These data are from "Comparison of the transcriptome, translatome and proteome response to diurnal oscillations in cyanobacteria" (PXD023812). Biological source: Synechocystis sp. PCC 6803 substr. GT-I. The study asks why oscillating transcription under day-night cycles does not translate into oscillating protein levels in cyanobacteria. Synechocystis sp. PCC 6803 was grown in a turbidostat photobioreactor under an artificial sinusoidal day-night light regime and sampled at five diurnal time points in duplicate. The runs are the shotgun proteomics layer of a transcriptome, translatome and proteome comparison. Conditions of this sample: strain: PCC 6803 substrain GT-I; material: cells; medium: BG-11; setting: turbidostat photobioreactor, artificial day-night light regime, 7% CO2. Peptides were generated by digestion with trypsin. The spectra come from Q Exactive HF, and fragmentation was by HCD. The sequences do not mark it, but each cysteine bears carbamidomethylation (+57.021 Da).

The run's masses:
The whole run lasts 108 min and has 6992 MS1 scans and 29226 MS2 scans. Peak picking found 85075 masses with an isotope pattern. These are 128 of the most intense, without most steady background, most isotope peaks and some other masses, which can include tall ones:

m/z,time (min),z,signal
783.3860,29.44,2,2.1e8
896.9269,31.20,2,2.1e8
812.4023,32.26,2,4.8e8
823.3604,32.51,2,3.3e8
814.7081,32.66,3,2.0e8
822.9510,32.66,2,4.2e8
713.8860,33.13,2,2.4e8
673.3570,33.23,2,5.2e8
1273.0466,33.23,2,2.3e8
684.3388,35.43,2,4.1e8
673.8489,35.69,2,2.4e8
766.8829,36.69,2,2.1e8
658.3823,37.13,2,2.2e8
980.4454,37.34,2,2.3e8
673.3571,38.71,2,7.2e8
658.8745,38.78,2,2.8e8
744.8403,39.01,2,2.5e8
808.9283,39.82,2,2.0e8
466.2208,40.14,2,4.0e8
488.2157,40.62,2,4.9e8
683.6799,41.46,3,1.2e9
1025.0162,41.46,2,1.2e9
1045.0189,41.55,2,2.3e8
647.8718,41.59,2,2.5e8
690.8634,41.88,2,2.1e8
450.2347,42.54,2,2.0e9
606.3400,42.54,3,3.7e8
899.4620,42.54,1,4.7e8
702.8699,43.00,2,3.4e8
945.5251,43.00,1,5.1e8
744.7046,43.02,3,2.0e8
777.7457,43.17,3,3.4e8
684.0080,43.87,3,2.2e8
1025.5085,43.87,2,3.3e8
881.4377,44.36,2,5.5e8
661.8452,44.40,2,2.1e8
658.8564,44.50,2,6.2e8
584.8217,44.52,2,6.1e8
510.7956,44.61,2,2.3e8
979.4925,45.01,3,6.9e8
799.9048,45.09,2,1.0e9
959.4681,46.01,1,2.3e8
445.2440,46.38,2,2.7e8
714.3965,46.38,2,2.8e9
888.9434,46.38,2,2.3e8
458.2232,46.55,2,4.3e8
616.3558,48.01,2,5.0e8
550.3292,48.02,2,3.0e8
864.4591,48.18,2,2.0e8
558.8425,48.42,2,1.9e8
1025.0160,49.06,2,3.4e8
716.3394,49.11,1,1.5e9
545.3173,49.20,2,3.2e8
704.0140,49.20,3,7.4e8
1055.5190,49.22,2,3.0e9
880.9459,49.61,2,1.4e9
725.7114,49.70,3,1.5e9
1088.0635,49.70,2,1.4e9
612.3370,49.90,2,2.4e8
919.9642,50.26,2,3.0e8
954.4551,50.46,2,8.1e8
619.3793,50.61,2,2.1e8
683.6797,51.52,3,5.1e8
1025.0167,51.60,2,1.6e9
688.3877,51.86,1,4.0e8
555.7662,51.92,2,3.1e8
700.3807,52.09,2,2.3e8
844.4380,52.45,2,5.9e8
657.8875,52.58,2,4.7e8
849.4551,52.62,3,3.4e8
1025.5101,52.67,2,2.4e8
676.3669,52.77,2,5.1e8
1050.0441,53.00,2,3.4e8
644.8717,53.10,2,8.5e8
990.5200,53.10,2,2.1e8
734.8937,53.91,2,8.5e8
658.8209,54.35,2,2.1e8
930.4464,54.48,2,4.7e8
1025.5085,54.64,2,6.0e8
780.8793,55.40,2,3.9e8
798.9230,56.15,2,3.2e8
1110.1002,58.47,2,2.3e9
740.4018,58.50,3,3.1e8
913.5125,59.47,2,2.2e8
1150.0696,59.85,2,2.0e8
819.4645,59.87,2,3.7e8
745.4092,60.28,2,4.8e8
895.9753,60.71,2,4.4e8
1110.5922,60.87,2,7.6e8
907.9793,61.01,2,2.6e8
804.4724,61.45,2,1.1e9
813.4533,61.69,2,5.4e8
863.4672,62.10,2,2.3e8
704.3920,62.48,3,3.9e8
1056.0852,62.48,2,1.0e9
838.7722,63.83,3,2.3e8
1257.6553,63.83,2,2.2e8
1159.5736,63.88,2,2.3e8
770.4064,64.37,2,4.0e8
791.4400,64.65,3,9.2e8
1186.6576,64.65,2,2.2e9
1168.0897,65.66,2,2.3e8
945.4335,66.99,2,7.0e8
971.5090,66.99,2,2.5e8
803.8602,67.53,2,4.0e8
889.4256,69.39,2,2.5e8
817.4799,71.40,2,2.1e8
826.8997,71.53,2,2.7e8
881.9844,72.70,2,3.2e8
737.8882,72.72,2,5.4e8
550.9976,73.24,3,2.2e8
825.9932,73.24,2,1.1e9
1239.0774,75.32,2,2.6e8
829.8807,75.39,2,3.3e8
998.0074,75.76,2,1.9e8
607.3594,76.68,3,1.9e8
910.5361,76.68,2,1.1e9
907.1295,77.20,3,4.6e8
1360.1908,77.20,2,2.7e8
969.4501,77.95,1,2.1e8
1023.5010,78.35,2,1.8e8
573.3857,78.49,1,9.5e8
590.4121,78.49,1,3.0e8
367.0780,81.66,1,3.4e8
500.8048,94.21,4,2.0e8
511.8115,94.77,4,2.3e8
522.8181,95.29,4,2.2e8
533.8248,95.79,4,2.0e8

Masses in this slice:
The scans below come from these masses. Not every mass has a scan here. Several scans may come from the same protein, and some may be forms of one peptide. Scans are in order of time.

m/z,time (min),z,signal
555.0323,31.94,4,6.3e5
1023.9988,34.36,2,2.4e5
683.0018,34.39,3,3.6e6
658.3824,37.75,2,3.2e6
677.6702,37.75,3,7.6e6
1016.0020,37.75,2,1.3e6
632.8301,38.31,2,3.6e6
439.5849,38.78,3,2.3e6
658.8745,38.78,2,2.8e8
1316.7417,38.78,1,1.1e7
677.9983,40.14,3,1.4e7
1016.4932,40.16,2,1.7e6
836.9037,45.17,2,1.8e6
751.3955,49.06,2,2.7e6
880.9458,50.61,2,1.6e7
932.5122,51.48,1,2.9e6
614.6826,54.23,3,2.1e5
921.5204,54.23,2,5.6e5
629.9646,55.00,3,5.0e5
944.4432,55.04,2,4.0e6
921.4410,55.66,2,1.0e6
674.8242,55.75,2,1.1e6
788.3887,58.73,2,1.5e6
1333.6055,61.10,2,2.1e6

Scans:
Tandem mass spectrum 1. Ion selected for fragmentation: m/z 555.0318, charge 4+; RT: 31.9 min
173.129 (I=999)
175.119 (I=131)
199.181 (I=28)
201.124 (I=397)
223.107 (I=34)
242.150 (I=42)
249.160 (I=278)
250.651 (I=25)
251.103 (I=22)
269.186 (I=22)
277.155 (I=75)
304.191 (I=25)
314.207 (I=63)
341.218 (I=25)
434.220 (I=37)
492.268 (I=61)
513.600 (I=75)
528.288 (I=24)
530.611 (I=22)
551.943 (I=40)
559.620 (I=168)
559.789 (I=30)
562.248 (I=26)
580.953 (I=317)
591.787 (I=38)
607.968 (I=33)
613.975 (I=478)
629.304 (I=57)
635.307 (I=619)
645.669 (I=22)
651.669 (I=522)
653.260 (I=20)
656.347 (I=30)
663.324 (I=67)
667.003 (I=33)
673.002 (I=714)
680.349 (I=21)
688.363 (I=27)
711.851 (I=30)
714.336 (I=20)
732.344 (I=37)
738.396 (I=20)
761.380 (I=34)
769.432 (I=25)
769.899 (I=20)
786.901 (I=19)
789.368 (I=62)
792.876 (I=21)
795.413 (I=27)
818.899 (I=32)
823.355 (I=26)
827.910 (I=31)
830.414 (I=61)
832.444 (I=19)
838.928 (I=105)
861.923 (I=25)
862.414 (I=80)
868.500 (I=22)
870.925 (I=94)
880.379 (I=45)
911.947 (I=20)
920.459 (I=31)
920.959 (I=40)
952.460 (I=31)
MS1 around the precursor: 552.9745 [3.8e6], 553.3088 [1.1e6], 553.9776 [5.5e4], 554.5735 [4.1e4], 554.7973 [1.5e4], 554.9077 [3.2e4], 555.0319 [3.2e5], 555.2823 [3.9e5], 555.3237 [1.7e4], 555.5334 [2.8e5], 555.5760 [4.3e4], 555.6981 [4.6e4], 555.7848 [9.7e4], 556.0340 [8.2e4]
Fragment annotation: a(2) at 173.129, y(1) at 175.119, b(2) at 201.124, internal-YS-CO at 223.107, internal-LY-CO at 249.160, internal-YS at 251.103, internal-LY at 277.155, b(3) at 314.207, y(13) 3+ at 513.600, y(14) 3+ at 551.943, y(10)-CH4SO 2+ at 559.789, y(15) 3+ at 580.953, y(10) 2+ at 591.787, y(16) 3+ at 635.307, y(17) 3+ at 673.002, y(12)-NH3 2+ at 711.851, y(13)-NH3 2+ at 761.380, y(13) 2+ at 769.899, y(14)-NH3 2+ at 818.899, y(15)-CH4SO 2+ at 838.928, y(15)-H2O 2+ at 861.923, y(15)-NH3 2+ at 862.414, y(15) 2+ at 870.925, y(16)-CH4SO 2+ at 920.459, y(16)-CH4SO 2+ iso1 at 920.959, y(16) 2+ at 952.460
Best match: SLLYSDVTRPGGNM[+15.9949]YTTR[+14.0157]R (0.30)
From: Allophycocyanin beta chain (apcB, Q01952), if the peptide is right

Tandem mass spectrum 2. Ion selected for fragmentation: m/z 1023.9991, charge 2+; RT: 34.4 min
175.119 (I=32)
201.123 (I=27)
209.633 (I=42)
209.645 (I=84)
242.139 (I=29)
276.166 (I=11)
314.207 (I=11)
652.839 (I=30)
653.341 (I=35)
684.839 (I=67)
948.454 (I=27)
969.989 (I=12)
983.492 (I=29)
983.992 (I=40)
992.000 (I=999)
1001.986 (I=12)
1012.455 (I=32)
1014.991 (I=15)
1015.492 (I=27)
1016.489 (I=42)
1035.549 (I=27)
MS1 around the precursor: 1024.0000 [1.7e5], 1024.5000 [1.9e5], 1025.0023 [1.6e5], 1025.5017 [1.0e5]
Fragment annotation: y(1) at 175.119, b(2) at 201.123, y(2) at 276.166, b(3) at 314.207, y(12)-CH4SO 2+ at 652.839, y(12)-CH4SO 2+ iso1 at 653.341, y(12) 2+ at 684.839, y(9)-CH4SO at 948.454, prec-CH4SO 2+ at 992.000, y(9) at 1012.455, prec-H2O 2+ at 1014.991, prec-NH3 2+ at 1015.492, b(9) at 1035.549
Best match: SLLYSDVTRPGGNM[+15.9949]YTTR (0.90)
From: Allophycocyanin beta chain (apcB, Q01952)

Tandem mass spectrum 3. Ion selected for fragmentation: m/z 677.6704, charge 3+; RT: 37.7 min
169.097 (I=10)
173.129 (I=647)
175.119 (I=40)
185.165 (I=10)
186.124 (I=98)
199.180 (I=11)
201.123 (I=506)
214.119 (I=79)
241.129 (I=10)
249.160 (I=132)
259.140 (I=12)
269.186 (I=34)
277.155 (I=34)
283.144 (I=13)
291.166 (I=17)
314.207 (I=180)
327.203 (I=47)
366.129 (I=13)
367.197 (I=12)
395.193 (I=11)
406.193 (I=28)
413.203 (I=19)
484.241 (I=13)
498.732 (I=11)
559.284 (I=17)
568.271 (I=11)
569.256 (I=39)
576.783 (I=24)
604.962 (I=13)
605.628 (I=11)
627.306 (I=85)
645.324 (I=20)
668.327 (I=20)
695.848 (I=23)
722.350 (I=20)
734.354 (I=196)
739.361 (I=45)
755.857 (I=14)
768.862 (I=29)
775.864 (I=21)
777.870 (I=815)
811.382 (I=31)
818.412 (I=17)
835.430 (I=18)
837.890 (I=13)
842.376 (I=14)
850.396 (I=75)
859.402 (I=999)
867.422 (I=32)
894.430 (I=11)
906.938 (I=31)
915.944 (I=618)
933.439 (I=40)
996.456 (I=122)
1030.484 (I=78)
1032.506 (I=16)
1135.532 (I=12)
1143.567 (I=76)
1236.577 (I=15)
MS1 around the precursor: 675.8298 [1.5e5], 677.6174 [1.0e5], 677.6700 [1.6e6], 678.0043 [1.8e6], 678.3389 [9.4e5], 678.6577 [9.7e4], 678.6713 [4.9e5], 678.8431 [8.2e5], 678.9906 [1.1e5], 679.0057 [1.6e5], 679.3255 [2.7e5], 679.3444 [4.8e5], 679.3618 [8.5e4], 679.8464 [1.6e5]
Relative to scan 2, this peptide measures about 15.99 Da lighter. The peaks in common include scan 2's b(2), b(3) and y(1). Moved by the same mass: scan 2's y(9) to 996.456.
Fragment annotation: a(2) at 173.129, y(1) at 175.119, b(2) at 201.123, internal-LY-CO at 249.160, y(2)-NH3 at 259.140, internal-LY at 277.155, b(3) at 314.207, internal-YSD at 366.129, y(9) 2+ at 498.732, y(10)-NH3 2+ at 568.271, y(10) 2+ at 576.783, y(11) 2+ at 627.306, y(12)-NH3 2+ at 668.327, y(13) 2+ at 734.354, y(14)-H2O 2+ at 768.862, y(14) 2+ at 777.870, y(7) at 842.376, y(15)-H2O 2+ at 850.396, y(15) 2+ at 859.402, y(16)-H2O 2+ at 906.938, y(16) 2+ at 915.944, y(9) at 996.456, y(10)-NH3 at 1135.532, y(11)-NH3 at 1236.577
Best match: SLLYSDVTRPGGNMYTTR (0.99)
From: Allophycocyanin beta chain (apcB, Q01952)

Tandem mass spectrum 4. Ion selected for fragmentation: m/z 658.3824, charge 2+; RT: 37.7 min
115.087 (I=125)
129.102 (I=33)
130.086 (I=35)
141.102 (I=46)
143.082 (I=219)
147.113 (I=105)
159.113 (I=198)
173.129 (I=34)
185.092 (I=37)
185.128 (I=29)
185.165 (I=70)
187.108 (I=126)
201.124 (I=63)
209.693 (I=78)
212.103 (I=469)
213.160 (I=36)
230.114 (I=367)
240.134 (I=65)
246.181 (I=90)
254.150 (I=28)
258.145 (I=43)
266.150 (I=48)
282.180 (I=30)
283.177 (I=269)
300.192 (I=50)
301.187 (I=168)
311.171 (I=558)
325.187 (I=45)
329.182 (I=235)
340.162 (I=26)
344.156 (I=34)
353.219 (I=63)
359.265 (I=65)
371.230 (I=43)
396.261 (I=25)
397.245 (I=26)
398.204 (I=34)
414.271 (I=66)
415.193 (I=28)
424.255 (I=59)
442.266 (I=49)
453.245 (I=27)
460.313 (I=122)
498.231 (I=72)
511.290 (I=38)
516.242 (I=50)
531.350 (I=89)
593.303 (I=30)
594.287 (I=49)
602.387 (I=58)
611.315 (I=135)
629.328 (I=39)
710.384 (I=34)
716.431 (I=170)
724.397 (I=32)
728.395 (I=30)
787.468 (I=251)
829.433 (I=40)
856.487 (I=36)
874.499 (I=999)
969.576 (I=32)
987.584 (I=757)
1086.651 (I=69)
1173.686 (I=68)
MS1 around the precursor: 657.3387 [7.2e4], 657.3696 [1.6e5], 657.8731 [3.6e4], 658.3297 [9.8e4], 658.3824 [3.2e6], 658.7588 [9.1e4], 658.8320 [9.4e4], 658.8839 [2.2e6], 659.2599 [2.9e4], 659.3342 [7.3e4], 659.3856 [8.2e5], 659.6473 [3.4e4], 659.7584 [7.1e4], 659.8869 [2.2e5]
Fragment annotation: a(2) at 115.087, y(1)-H2O at 129.102, y(1)-NH3 at 130.086, b(2) at 143.082, y(1) at 147.113, internal-SV-CO at 159.113, internal-IS-CO at 173.129, internal-VI-CO at 185.165, internal-SV at 187.108, internal-IS at 201.124, b(3)-H2O at 212.103, internal-VI at 213.160, b(3) at 230.114, internal-ASV-H2O at 240.134, y(2) at 246.181, internal-ASV at 258.145, internal-SVI-H2O at 282.180, internal-SVI at 300.192, a(4) at 301.187, b(4)-H2O at 311.171, b(4) at 329.182, internal-SANA at 344.156, y(3) at 359.265, internal-ASVI at 371.230, a(5) at 414.271, b(5)-H2O at 424.255, b(5) at 442.266, y(4) at 460.313, b(6)-H2O at 511.290, y(5) at 531.350, y(6) at 602.387, y(7) at 716.431, y(8) at 787.468, y(9)-H2O at 856.487, y(9) at 874.499, y(10)-H2O at 969.576, y(10) at 987.584, y(11) at 1086.651, y(12) at 1173.686
Best match: AASVISANAATIVK (0.99)
From: Allophycocyanin beta chain (apcB, Q01952)

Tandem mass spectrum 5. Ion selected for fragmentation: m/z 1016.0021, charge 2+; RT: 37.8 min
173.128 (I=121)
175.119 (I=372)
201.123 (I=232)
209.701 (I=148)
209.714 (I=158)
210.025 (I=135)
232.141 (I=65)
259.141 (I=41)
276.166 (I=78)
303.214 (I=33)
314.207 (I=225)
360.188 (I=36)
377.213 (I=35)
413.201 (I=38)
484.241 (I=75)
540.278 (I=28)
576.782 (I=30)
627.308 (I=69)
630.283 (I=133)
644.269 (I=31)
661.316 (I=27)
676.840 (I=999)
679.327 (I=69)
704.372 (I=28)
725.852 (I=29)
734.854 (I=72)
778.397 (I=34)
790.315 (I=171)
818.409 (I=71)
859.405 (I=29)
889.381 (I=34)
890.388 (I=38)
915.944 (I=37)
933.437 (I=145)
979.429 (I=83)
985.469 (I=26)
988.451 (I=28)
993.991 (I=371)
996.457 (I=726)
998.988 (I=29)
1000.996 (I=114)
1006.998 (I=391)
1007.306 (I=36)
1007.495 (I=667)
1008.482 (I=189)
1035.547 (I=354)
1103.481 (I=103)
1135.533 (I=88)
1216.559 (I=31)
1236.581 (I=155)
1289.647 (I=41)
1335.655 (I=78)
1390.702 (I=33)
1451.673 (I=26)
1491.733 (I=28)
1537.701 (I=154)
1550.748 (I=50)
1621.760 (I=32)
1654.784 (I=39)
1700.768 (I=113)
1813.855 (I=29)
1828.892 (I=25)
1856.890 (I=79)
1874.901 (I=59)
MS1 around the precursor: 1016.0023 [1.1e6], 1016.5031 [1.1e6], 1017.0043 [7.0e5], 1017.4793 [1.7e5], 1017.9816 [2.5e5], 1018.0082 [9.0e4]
The same neutral mass as scan 3, at another charge and at about the same time. The peaks in common include that scan's b(2), b(3), y(1), y(9), y(10) 2+, y(11) 2+, y(15) 2+ and y(16) 2+.
Fragment annotation: a(2) at 173.128, y(1) at 175.119, b(2) at 201.123, y(2)-NH3 at 259.141, y(2) at 276.166, b(3) at 314.207, y(3)-NH3 at 360.188, y(3) at 377.213, y(4) at 540.278, y(10) 2+ at 576.782, y(11) 2+ at 627.308, b(6)-H2O at 661.316, y(12) 2+ at 676.840, b(6) at 679.327, b(7) at 778.397, y(15) 2+ at 859.405, y(16) 2+ at 915.944, y(9)-NH3 at 979.429, y(9) at 996.457, prec-H2O 2+ at 1006.998, prec-NH3 2+ at 1007.495, b(9) at 1035.547, y(10)-NH3 at 1135.533, y(11)-NH3 at 1236.581, y(12)-NH3 at 1335.655, b(14) at 1491.733, y(14)-NH3 at 1537.701, b(15) at 1654.784, y(15)-NH3 at 1700.768, y(16)-NH3 at 1813.855, a(17) at 1828.892, b(17) at 1856.890
Best match: SLLYSDVTRPGGNMYTTR (0.99)
From: Allophycocyanin beta chain (apcB, Q01952)

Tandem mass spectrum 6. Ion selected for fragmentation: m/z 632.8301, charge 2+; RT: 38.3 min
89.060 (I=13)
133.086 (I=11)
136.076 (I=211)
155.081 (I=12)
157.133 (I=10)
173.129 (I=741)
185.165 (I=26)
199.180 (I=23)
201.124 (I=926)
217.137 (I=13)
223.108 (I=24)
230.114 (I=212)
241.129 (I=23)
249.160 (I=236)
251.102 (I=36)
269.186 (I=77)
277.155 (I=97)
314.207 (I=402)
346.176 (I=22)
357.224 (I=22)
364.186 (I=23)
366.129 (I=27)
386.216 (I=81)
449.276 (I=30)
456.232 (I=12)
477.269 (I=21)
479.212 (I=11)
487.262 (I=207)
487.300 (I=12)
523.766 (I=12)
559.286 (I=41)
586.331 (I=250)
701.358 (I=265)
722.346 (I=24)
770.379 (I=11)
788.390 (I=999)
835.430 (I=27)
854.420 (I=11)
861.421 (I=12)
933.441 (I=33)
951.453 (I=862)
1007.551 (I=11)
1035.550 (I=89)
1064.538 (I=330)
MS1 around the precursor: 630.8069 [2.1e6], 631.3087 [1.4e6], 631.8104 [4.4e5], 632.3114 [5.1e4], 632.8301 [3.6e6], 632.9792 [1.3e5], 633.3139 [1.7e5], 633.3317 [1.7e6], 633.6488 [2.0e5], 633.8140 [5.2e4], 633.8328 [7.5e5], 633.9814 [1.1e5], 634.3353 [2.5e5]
Relative to scan 3, the neutral mass is about 766.34 Da lighter. Shared peaks include scan 3's b(2) and b(3). Moved by the same mass: that scan's y(9) to 230.114 (y(3) here).
Fragment annotation: Imm-Y at 136.076, internal-PG at 155.081, a(2) at 173.129, b(2) at 201.124, internal-YS-CO at 223.108, y(3) at 230.114, internal-LY-CO at 249.160, internal-YS at 251.102, internal-LY at 277.155, b(3) at 314.207, internal-LYS-H2O at 346.176, internal-VTR at 357.224, internal-LYS at 364.186, internal-YSD at 366.129, y(4) at 386.216, a(4) at 449.276, b(4) at 477.269, internal-LYSD at 479.212, y(5) at 487.262, y(10)-H2O 2+ at 523.766, y(6) at 586.331, y(7) at 701.358, y(8)-H2O at 770.379, y(8) at 788.390, y(9)-H2O at 933.441, y(9) at 951.453, a(9) at 1007.551, b(9) at 1035.550, y(10) at 1064.538
Best match: SLLYSDVTRPGG (0.99)
From: Allophycocyanin beta chain (apcB, Q01952)

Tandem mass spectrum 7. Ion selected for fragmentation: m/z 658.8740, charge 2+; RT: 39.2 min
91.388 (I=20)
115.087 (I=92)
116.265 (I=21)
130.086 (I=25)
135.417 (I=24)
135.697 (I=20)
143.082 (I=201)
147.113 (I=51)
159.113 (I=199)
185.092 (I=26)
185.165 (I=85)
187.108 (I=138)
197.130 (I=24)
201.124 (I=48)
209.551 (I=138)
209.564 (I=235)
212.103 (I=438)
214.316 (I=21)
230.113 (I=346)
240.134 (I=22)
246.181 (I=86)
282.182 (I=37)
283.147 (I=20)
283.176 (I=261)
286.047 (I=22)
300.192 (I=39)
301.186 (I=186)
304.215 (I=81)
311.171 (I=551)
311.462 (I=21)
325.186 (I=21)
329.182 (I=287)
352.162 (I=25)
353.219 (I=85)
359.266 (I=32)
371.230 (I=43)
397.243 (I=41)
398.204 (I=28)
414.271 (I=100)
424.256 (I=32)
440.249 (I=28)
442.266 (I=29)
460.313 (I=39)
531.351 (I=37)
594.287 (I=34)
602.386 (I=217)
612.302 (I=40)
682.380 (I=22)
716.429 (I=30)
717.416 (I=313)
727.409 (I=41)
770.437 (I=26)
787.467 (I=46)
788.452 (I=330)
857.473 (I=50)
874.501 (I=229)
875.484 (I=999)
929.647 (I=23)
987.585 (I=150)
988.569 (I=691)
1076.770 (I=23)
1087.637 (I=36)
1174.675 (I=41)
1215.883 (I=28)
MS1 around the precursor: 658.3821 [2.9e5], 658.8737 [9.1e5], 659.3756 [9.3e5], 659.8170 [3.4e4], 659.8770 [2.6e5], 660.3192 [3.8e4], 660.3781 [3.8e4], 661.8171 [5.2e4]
Compared with scan 4, this peptide measures about 0.98 Da heavier. The peaks in common include that scan's b(4), b(5), y(1), y(2), y(3), y(4), y(5) and y(6). Shifted by that mass: scan 4's y(7) to 717.416, y(8) to 788.452, y(9) to 875.484, y(10) to 988.569, y(11) to 1087.637.
Fragment annotation: a(2) at 115.087, y(1)-NH3 at 130.086, b(2) at 143.082, y(1) at 147.113, internal-SV-CO at 159.113, internal-SV at 187.108, internal-IS at 201.124, b(3)-H2O at 212.103, b(3) at 230.113, y(2) at 246.181, internal-SVI-H2O at 282.182, internal-SVI at 300.192, a(4) at 301.186, b(4)-H2O at 311.171, b(4) at 329.182, y(3) at 359.266, internal-ASVI at 371.230, a(5) at 414.271, b(5)-H2O at 424.256, b(5) at 442.266, y(4) at 460.313, y(5) at 531.351, y(6) at 602.386, y(7) at 717.416, y(8)-H2O at 770.437, y(8) at 788.452, y(9)-H2O at 857.473, y(9) at 875.484, y(10) at 988.569, y(11) at 1087.637, y(12) at 1174.675
Best match: AASVISAN[+0.9840]AATIVK (0.98)
From: Allophycocyanin beta chain (apcB, Q01952)

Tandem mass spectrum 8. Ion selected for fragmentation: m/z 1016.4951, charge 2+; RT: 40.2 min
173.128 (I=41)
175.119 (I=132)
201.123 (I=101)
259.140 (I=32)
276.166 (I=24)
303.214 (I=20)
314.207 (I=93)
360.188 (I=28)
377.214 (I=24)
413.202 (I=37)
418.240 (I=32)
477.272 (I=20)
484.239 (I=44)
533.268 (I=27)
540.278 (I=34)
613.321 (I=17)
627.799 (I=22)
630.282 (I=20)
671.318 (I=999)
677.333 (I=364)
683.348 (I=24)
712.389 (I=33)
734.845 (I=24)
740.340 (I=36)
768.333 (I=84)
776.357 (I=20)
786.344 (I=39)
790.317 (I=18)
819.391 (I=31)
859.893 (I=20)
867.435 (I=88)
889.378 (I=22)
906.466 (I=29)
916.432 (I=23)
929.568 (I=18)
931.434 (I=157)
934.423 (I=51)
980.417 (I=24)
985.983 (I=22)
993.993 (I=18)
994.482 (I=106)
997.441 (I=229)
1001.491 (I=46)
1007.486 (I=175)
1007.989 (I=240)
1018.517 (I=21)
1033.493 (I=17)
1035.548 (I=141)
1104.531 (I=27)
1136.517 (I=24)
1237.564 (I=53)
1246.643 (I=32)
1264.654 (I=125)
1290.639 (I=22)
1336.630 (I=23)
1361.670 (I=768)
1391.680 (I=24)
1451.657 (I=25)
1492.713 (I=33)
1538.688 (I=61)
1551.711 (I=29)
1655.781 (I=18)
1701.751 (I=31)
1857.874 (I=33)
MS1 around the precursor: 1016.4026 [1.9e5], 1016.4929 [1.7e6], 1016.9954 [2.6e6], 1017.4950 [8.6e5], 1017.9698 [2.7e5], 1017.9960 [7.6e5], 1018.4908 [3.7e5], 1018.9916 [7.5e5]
Against scan 5, this peptide measures about 0.99 Da heavier. Shared peaks include scan 5's b(2), b(3), b(9), y(1), y(2), y(3) and y(4). Shifted by that mass, divided by the ion's charge: scan 5's b(14) to 1492.713, b(15) to 1655.781, b(17) to 1857.874, y(9) to 997.441, y(11) 2+ to 627.799.
Fragment annotation: a(2) at 173.128, y(1) at 175.119, b(2) at 201.123, y(2)-NH3 at 259.140, y(2) at 276.166, b(3) at 314.207, y(3)-NH3 at 360.188, y(3) at 377.214, b(4) at 477.272, y(4) at 540.278, y(11) 2+ at 627.799, y(5) at 671.318, y(12) 2+ at 677.333, y(13) 2+ at 734.845, y(6)-H2O at 768.333, y(6) at 786.344, b(15)-H2O 2+ at 819.391, y(15) 2+ at 859.893, y(16) 2+ at 916.432, y(9)-NH3 at 980.417, y(9) at 997.441, prec-H2O 2+ at 1007.486, prec-NH3 2+ at 1007.989, b(9)-NH3 at 1018.517, b(9) at 1035.548, y(10)-NH3 at 1136.517, y(11)-NH3 at 1237.564, b(12) at 1246.643, y(12)-NH3 at 1336.630, b(13) at 1361.670, y(13)-NH3 at 1451.657, b(14) at 1492.713, y(14)-NH3 at 1538.688, b(15) at 1655.781, y(15)-NH3 at 1701.751, b(17) at 1857.874
Best match: SLLYSDVTRPGGN[+0.9840]MYTTR (0.99)
From: Allophycocyanin beta chain (apcB, Q01952)

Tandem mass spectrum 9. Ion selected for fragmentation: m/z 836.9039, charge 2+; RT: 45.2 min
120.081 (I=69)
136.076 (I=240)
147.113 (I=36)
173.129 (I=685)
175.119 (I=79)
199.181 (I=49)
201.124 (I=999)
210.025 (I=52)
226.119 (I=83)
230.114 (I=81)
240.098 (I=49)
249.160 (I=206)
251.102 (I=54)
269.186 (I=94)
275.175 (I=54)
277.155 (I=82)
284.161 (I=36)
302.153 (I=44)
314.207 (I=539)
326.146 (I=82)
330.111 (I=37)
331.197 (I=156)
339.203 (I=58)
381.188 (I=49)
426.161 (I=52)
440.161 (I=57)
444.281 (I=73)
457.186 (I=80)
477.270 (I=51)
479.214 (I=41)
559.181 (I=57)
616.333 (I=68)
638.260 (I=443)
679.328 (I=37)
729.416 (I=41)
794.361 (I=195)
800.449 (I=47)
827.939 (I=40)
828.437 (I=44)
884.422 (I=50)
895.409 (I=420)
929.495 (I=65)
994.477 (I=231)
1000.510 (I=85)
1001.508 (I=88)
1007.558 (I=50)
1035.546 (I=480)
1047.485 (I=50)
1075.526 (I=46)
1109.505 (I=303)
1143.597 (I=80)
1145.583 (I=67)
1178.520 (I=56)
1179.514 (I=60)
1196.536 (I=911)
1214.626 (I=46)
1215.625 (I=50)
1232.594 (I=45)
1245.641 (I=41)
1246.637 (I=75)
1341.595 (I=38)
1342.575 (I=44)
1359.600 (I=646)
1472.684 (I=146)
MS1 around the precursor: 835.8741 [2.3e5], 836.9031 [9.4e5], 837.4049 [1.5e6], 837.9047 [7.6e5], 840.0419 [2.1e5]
Relative to scan 3, the neutral mass is about 358.20 Da lighter. Shared peaks include scan 3's b(2) and b(3). Moved by the same mass: scan 3's y(9) to 638.260 (y(6) here).
Fragment annotation: Imm-Y at 136.076, a(2) at 173.129, b(2) at 201.124, internal-LY-CO at 249.160, internal-YS at 251.102, internal-LY at 277.155, b(3) at 314.207, internal-PGGN at 326.146, internal-PGGNM at 457.186, b(4) at 477.270, internal-LYSD at 479.214, y(6) at 638.260, b(6) at 679.328, y(7) at 794.361, y(8) at 895.409, y(9) at 994.477, a(9) at 1007.558, b(9) at 1035.546, y(10) at 1109.505, y(11)-H2O at 1178.520, y(11)-NH3 at 1179.514, y(11) at 1196.536, b(12) at 1246.637, y(12)-H2O at 1341.595, y(12)-NH3 at 1342.575, y(12) at 1359.600, y(13) at 1472.684
Best match: SLLYSDVTRPGGNMY (0.99)
From: Allophycocyanin beta chain (apcB, Q01952)

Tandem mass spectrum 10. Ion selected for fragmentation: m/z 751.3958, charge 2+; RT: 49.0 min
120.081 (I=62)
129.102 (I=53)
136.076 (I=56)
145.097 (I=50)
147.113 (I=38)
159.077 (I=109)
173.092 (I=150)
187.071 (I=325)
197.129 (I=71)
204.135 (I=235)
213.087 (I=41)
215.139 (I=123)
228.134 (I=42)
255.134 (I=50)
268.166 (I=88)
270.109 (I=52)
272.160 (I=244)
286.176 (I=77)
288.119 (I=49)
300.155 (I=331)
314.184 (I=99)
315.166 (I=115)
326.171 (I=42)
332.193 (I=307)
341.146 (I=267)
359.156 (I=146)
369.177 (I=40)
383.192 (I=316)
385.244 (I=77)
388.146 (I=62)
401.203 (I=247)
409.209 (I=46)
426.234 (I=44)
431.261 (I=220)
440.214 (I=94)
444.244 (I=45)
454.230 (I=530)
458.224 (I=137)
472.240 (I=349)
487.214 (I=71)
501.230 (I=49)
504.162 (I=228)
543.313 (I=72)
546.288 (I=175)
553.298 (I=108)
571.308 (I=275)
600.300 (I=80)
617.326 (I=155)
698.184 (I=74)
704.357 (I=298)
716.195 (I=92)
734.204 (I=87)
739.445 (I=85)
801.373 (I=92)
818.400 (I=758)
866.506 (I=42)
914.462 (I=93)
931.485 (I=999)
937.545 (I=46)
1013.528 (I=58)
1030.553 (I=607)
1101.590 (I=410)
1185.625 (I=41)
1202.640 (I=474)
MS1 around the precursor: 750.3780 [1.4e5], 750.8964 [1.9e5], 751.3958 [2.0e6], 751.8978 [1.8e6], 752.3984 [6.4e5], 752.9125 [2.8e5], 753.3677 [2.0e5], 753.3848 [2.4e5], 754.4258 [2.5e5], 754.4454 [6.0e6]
Fragment annotation: y(1)-H2O at 129.102, internal-TA-CO at 145.097, y(1) at 147.113, a(2) at 159.077, internal-TA at 173.092, b(2) at 187.071, internal-IT-H2O at 197.129, y(2) at 204.135, internal-IT at 215.139, internal-IN at 228.134, internal-AIT-H2O at 268.166, a(3) at 272.160, internal-AIT at 286.176, b(3) at 300.155, y(3)-H2O at 314.184, y(3)-NH3 at 315.166, y(3) at 332.193, b(4)-H2O at 383.192, internal-ITAV at 385.244, internal-NSAD at 388.146, b(4) at 401.203, y(4) at 431.261, a(5) at 444.244, b(5)-H2O at 454.230, b(5) at 472.240, a(6) at 543.313, y(5) at 546.288, b(6)-H2O at 553.298, b(6) at 571.308, y(6)-NH3 at 600.300, y(6) at 617.326, y(7) at 704.357, y(8)-NH3 at 801.373, y(8) at 818.400, y(9)-NH3 at 914.462, y(9) at 931.485, y(10)-NH3 at 1013.528, y(10) at 1030.553, y(11) at 1101.590, y(12) at 1202.640
Best match: DAITAVINSADVQGK (0.99)
From: Allophycocyanin beta chain (apcB, Q01952)

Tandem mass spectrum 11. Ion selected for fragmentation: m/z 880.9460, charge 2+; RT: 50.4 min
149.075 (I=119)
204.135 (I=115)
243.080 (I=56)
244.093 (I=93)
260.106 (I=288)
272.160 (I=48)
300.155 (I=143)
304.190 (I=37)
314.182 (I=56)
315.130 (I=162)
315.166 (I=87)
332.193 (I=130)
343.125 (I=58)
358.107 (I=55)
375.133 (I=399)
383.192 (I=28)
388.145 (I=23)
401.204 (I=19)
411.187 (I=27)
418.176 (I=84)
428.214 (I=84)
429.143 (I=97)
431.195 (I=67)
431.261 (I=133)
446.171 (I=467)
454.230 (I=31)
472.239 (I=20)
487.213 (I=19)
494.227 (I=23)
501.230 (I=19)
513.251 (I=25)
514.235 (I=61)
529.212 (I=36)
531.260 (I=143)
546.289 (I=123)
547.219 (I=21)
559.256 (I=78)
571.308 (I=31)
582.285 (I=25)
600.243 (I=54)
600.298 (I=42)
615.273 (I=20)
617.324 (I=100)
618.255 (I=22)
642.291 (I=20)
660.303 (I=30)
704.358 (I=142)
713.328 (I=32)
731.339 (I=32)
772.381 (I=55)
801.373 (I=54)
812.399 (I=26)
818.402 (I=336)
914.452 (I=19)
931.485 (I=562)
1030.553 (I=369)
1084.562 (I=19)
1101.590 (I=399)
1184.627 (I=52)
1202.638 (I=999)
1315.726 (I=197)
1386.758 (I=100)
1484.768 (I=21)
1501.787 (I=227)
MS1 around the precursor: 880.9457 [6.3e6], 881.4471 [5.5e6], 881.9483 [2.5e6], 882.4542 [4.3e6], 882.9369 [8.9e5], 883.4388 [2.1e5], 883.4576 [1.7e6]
Relative to scan 10, the neutral mass is about 259.10 Da heavier. The peaks in common include that scan's y(5), y(6), y(7), y(8), y(9), y(10), y(11) and y(12). Moved by the same mass: that scan's b(2) to 446.171 (b(4) here), b(3) to 559.256 (b(5) here), b(4) to 660.303 (b(6) here), b(5) to 731.339 (b(7) here).
Fragment annotation: y(2) at 204.135, b(2)-NH3 at 243.080, internal-QD at 244.093, b(2) at 260.106, internal-TAV at 272.160, internal-DAI at 300.155, y(3)-H2O at 314.182, internal-QDA at 315.130, y(3)-NH3 at 315.166, y(3) at 332.193, b(3)-NH3 at 358.107, b(3) at 375.133, internal-NSAD at 388.145, internal-DAIT at 401.204, a(4) at 418.176, internal-QDAI at 428.214, b(4)-NH3 at 429.143, y(4) at 431.261, b(4) at 446.171, a(5) at 531.260, y(5) at 546.289, b(5) at 559.256, y(6)-NH3 at 600.298, y(6) at 617.324, b(6)-H2O at 642.291, b(6) at 660.303, y(7) at 704.358, b(7)-H2O at 713.328, b(7) at 731.339, y(8)-NH3 at 801.373, b(8)-H2O at 812.399, y(8) at 818.402, y(9)-NH3 at 914.452, y(9) at 931.485, y(10) at 1030.553, y(11)-NH3 at 1084.562, y(11) at 1101.590, y(12)-H2O at 1184.627, y(12) at 1202.638, y(13) at 1315.726, y(14) at 1386.758, y(15)-NH3 at 1484.768, y(15) at 1501.787
Best match: MQDAITAVINSADVQGK (0.99)
From: Allophycocyanin beta chain (apcB, Q01952)

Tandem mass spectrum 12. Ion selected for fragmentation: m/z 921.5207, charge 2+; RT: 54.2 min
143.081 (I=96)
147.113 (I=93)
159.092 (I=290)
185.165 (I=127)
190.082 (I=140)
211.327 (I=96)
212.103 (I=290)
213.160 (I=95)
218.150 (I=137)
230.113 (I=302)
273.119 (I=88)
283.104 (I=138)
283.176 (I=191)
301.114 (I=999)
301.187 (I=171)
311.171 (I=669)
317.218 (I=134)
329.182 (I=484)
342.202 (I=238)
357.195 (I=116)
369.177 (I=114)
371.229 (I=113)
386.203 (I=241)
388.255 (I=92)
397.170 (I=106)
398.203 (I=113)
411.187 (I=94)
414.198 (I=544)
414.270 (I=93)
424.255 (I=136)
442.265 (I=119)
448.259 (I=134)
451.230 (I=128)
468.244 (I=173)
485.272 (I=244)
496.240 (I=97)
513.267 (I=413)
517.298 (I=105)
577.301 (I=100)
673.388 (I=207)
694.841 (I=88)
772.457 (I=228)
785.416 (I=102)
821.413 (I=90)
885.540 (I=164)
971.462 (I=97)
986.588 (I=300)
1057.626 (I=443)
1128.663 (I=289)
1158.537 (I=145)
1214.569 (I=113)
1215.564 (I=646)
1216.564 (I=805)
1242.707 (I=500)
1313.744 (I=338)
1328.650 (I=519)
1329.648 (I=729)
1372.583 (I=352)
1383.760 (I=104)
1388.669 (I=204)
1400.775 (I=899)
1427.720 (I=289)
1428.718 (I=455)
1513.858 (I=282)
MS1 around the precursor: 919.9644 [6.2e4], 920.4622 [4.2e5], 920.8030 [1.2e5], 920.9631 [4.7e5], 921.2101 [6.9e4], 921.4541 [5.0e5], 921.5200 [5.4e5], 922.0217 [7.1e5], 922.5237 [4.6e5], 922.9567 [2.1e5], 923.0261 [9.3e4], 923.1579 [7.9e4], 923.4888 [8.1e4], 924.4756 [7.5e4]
Relative to scan 4, this peptide measures about 526.28 Da heavier. Recurring here: that scan's b(2), b(3), b(4), b(5) and y(1). Moved by the same mass: that scan's y(2) to 772.457 (y(7) here), y(3) to 885.540 (y(8) here), y(4) to 986.588 (y(9) here), y(5) to 1057.626 (y(10) here), y(6) to 1128.663 (y(11) here).
Fragment annotation: b(2) at 143.081, y(1) at 147.113, internal-VI-CO at 185.165, b(3)-H2O at 212.103, internal-VI at 213.160, y(2) at 218.150, b(3) at 230.113, internal-SAN at 273.119, a(4) at 301.187, b(4)-H2O at 311.171, y(3) at 317.218, b(4) at 329.182, y(4)-NH3 at 371.229, internal-ISAN at 386.203, y(4) at 388.255, a(5) at 414.270, b(5)-H2O at 424.255, b(5) at 442.265, y(5) at 517.298, y(6) at 673.388, y(7) at 772.457, b(9) at 785.416, y(8) at 885.540, y(9) at 986.588, y(10) at 1057.626, y(11) at 1128.663, y(12) at 1242.707, y(13) at 1313.744, y(14)-NH3 at 1383.760, y(14) at 1400.775, y(15) at 1513.858
Best match: AASVISANAATIVK[+27.9949]EAVAK (0.90)
From: Allophycocyanin beta chain (apcB, Q01952)

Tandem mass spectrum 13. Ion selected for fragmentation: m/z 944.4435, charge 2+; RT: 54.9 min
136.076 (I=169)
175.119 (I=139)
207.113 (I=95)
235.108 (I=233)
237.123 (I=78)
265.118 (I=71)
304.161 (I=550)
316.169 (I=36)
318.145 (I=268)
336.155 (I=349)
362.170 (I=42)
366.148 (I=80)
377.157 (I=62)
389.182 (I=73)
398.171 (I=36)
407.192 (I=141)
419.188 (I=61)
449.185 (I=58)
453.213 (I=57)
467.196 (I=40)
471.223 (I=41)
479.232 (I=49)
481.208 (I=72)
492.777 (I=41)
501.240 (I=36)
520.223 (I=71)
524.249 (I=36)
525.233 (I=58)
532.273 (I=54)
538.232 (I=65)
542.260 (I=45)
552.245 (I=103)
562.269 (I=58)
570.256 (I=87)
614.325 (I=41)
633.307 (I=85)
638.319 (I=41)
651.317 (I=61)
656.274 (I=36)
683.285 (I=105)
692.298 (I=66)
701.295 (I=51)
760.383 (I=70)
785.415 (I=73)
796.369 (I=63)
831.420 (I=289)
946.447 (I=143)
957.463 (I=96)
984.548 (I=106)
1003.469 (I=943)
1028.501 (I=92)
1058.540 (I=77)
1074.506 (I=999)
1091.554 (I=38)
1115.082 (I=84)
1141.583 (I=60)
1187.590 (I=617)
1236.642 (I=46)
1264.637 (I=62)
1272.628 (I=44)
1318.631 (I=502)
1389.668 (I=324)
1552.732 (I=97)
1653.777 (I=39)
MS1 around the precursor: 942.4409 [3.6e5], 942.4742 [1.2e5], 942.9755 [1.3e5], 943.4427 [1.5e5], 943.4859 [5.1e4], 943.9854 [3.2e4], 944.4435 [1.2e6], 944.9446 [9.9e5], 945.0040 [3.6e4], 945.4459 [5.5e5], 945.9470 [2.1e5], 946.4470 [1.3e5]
Fragment annotation: Imm-Y at 136.076, y(1) at 175.119, a(2) at 207.113, b(2) at 235.108, internal-TY-CO at 237.123, internal-TY at 265.118, y(2) at 304.161, internal-AML at 316.169, b(3)-H2O at 318.145, b(3) at 336.155, internal-YAM at 366.148, internal-ATYA at 407.192, y(3) at 419.188, internal-TYAM at 467.196, internal-YAML at 479.232, b(4)-H2O at 481.208, y(4) at 532.273, a(5) at 542.260, b(5)-H2O at 552.245, b(5) at 570.256, b(6)-H2O at 683.285, b(6) at 701.295, y(6) at 760.383, b(7)-H2O at 796.369, y(7) at 831.420, y(8) at 946.447, y(9) at 1003.469, y(10) at 1074.506, y(11) at 1187.590, y(12) at 1318.631, y(13) at 1389.668, y(14) at 1552.732, y(15) at 1653.777
Best match: YATYAMLAGDAS[+27.9949]ILDER (0.90)
From: Allophycocyanin beta chain (apcB, Q01952)

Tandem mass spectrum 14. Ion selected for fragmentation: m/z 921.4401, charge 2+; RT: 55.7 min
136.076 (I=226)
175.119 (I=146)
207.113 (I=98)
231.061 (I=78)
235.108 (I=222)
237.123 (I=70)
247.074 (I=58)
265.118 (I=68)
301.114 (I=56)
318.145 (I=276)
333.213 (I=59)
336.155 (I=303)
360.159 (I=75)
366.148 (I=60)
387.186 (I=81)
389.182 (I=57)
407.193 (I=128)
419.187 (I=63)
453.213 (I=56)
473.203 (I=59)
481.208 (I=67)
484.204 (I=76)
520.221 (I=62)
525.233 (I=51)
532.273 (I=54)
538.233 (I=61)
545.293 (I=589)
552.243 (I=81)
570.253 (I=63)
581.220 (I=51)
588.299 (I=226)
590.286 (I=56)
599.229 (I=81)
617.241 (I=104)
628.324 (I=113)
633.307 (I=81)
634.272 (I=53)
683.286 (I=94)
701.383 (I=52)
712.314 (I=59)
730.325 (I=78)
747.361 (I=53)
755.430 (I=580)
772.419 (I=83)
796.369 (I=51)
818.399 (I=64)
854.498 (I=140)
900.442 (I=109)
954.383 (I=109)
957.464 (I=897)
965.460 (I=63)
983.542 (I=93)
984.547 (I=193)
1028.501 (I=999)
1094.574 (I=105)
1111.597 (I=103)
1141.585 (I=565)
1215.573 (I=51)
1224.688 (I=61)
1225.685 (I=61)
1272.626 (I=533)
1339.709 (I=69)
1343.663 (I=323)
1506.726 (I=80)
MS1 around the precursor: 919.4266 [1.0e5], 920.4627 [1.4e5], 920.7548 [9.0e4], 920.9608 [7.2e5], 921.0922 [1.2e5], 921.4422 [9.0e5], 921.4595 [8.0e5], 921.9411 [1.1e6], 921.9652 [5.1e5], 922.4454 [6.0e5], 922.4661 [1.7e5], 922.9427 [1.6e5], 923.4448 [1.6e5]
Against scan 13, this peptide measures about 46.01 Da lighter. Recurring here: scan 13's b(2), b(3), b(5), y(1), y(3) and y(4). Shifted by that mass: that scan's y(8) to 900.442, y(9) to 957.464, y(10) to 1028.501, y(11) to 1141.585, y(12) to 1272.626.
Fragment annotation: Imm-Y at 136.076, y(1) at 175.119, a(2) at 207.113, b(2) at 235.108, internal-TY-CO at 237.123, internal-TY at 265.118, b(3)-H2O at 318.145, b(3) at 336.155, internal-YAM at 366.148, internal-ATYA at 407.193, y(3) at 419.187, b(4)-H2O at 481.208, y(4) at 532.273, b(5)-H2O at 552.243, b(5) at 570.253, y(5)-NH3 at 628.324, b(6)-H2O at 683.286, b(7)-H2O at 796.369, y(8) at 900.442, y(9) at 957.464, y(10) at 1028.501, y(11) at 1141.585, y(12) at 1272.626, y(13) at 1343.663, y(14) at 1506.726
Best match: YATYAMLAGD[-18.0106]ASILDER (0.75) / YATYAMLAGDAS[-18.0106]ILDER (0.10)
Localization is not certain.
From: Allophycocyanin beta chain (apcB, Q01952)

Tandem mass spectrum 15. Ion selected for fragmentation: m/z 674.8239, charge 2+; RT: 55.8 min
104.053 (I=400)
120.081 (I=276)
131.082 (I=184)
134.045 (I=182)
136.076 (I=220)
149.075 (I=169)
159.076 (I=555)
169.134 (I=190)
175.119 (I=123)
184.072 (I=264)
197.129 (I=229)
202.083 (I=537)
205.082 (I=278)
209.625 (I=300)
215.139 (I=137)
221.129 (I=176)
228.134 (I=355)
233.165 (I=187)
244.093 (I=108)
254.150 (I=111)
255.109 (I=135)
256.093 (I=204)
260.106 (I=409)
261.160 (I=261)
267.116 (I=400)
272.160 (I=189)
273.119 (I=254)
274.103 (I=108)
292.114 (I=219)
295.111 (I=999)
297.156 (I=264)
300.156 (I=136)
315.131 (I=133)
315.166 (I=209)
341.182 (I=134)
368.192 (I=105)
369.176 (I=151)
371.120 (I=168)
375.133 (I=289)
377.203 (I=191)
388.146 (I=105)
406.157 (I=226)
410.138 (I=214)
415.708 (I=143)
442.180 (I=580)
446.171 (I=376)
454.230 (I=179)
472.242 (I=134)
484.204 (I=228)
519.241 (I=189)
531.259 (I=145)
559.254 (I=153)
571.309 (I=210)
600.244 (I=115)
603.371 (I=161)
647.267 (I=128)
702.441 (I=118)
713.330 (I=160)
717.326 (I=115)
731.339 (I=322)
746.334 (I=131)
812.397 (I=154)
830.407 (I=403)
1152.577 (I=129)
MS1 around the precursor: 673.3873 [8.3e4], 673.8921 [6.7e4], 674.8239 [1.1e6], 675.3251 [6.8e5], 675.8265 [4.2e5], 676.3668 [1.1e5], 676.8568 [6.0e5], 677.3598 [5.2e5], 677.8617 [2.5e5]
Compared with scan 11, this peptide measures about 412.24 Da lighter. The peaks in common include that scan's b(2), b(3), b(4), b(5) and b(7). Shifted by that mass: scan 11's y(5) to 134.045 (y(1) here), y(6) to 205.082 (y(2) here), y(7) to 292.114 (y(3) here), y(8) to 406.157 (y(4) here), y(9) to 519.241 (y(5) here).
Fragment annotation: Imm-M at 104.053, y(1) at 134.045, y(2) at 205.082, internal-TAV-H2O at 254.150, internal-NSA-H2O at 255.109, b(2) at 260.106, internal-TAV at 272.160, internal-NSA at 273.119, y(3)-H2O at 274.103, y(3) at 292.114, internal-INS-H2O at 297.156, internal-DAI at 300.156, internal-QDA at 315.131, internal-INS at 315.166, b(3) at 375.133, y(4)-H2O at 388.146, y(4) at 406.157, b(4) at 446.171, y(5) at 519.241, a(5) at 531.259, b(5) at 559.254, b(7)-H2O at 713.330, b(7) at 731.339, b(8)-H2O at 812.397, b(8) at 830.407
Best match: MQDAITAVINSAD (0.99)
From: Allophycocyanin beta chain (apcB, Q01952)

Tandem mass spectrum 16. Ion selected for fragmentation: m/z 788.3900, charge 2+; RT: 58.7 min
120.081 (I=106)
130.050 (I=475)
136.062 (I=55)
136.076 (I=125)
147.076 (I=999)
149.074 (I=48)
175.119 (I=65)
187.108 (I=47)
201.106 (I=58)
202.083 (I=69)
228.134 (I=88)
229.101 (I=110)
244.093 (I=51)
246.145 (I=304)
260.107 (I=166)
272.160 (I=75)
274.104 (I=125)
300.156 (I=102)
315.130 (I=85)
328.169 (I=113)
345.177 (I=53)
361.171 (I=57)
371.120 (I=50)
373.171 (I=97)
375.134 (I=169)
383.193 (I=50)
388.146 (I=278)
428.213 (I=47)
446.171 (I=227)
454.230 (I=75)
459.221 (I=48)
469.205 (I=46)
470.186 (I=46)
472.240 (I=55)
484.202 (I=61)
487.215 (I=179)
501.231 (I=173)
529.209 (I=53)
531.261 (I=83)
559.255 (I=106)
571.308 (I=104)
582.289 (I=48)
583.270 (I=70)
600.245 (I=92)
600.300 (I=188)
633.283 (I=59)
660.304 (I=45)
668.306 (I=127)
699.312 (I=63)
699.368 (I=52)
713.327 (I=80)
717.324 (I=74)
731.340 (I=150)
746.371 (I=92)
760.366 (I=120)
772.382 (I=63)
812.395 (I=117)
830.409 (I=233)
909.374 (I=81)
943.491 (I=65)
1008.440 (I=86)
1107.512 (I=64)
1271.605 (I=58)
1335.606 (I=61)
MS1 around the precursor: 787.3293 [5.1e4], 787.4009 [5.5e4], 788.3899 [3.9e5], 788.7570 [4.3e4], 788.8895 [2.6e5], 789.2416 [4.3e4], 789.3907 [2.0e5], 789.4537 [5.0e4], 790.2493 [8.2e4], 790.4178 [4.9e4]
Against scan 11, this peptide measures about 185.11 Da lighter. Recurring here: that scan's b(2), b(3), b(4), b(5), b(6) and b(7). Shifted by that mass: scan 11's y(3) to 147.076 (y(1) here), y(4) to 246.145 (y(2) here), y(5) to 361.171 (y(3) here), y(8) to 633.283 (y(6) here), y(9) to 746.371 (y(7) here).
Fragment annotation: y(1)-NH3 at 130.050, y(1) at 147.076, internal-NS at 202.083, y(2)-H2O at 228.134, internal-QD at 244.093, y(2) at 246.145, b(2) at 260.107, internal-TAV at 272.160, internal-SAD at 274.104, internal-DAI at 300.156, internal-QDA at 315.130, y(3) at 361.171, internal-SADV at 373.171, b(3) at 375.134, internal-NSAD at 388.146, internal-QDAI at 428.213, b(4) at 446.171, y(5)-H2O at 501.231, a(5) at 531.261, b(5) at 559.255, y(6) at 633.283, b(6) at 660.304, b(7)-H2O at 713.327, b(7) at 731.340, y(7) at 746.371, b(8)-H2O at 812.395, b(8) at 830.409, b(9) at 943.491
Best match: MQDAITAVINSADVQ (0.99)
From: Allophycocyanin beta chain (apcB, Q01952)

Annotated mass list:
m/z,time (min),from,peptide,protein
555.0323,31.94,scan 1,SLLYSDVTRPGGNM[+15.9949]YTTR[+14.0157]R (only a guess),"apcB, if the peptide is right"
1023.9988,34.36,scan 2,SLLYSDVTRPGGNM[+15.9949]YTTR,apcB
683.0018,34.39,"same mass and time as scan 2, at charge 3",SLLYSDVTRPGGNM[+15.9949]YTTR,apcB
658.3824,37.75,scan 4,AASVISANAATIVK,apcB
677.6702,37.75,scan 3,SLLYSDVTRPGGNMYTTR,apcB
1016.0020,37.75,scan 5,SLLYSDVTRPGGNMYTTR,apcB
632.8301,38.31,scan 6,SLLYSDVTRPGG,apcB
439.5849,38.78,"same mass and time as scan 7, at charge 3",AASVISAN[+0.9840]AATIVK,apcB
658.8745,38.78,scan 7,AASVISAN[+0.9840]AATIVK,apcB
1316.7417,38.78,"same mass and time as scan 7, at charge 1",AASVISAN[+0.9840]AATIVK,apcB
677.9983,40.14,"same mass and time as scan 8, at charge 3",SLLYSDVTRPGGN[+0.9840]MYTTR,apcB
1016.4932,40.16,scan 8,SLLYSDVTRPGGN[+0.9840]MYTTR,apcB
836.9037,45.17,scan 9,SLLYSDVTRPGGNMY,apcB
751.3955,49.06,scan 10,DAITAVINSADVQGK,apcB
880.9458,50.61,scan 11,MQDAITAVINSADVQGK,apcB
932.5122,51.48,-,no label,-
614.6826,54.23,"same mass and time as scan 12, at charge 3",AASVISANAATIVK[+27.9949]EAVAK,apcB
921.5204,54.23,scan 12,AASVISANAATIVK[+27.9949]EAVAK,apcB
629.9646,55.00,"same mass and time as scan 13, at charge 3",YATYAMLAGDAS[+27.9949]ILDER,apcB
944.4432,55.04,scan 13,YATYAMLAGDAS[+27.9949]ILDER,apcB
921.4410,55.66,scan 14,YATYAMLAGD[-18.0106]ASILDER (site uncertain),apcB
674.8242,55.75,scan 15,MQDAITAVINSAD,apcB
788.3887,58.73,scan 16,MQDAITAVINSADVQ,apcB
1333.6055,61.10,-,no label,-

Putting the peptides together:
- Scans 2, 3, 4, 5, 6, 7, 8, 9, 10, 11, 12, 13, 14, 15 and 16: 10 peptides of Allophycocyanin beta chain (apcB, Q01952). These scans cover residues 1-17, 40-76 and 91-107 of its 161 residues. Scan 1 may belong here too.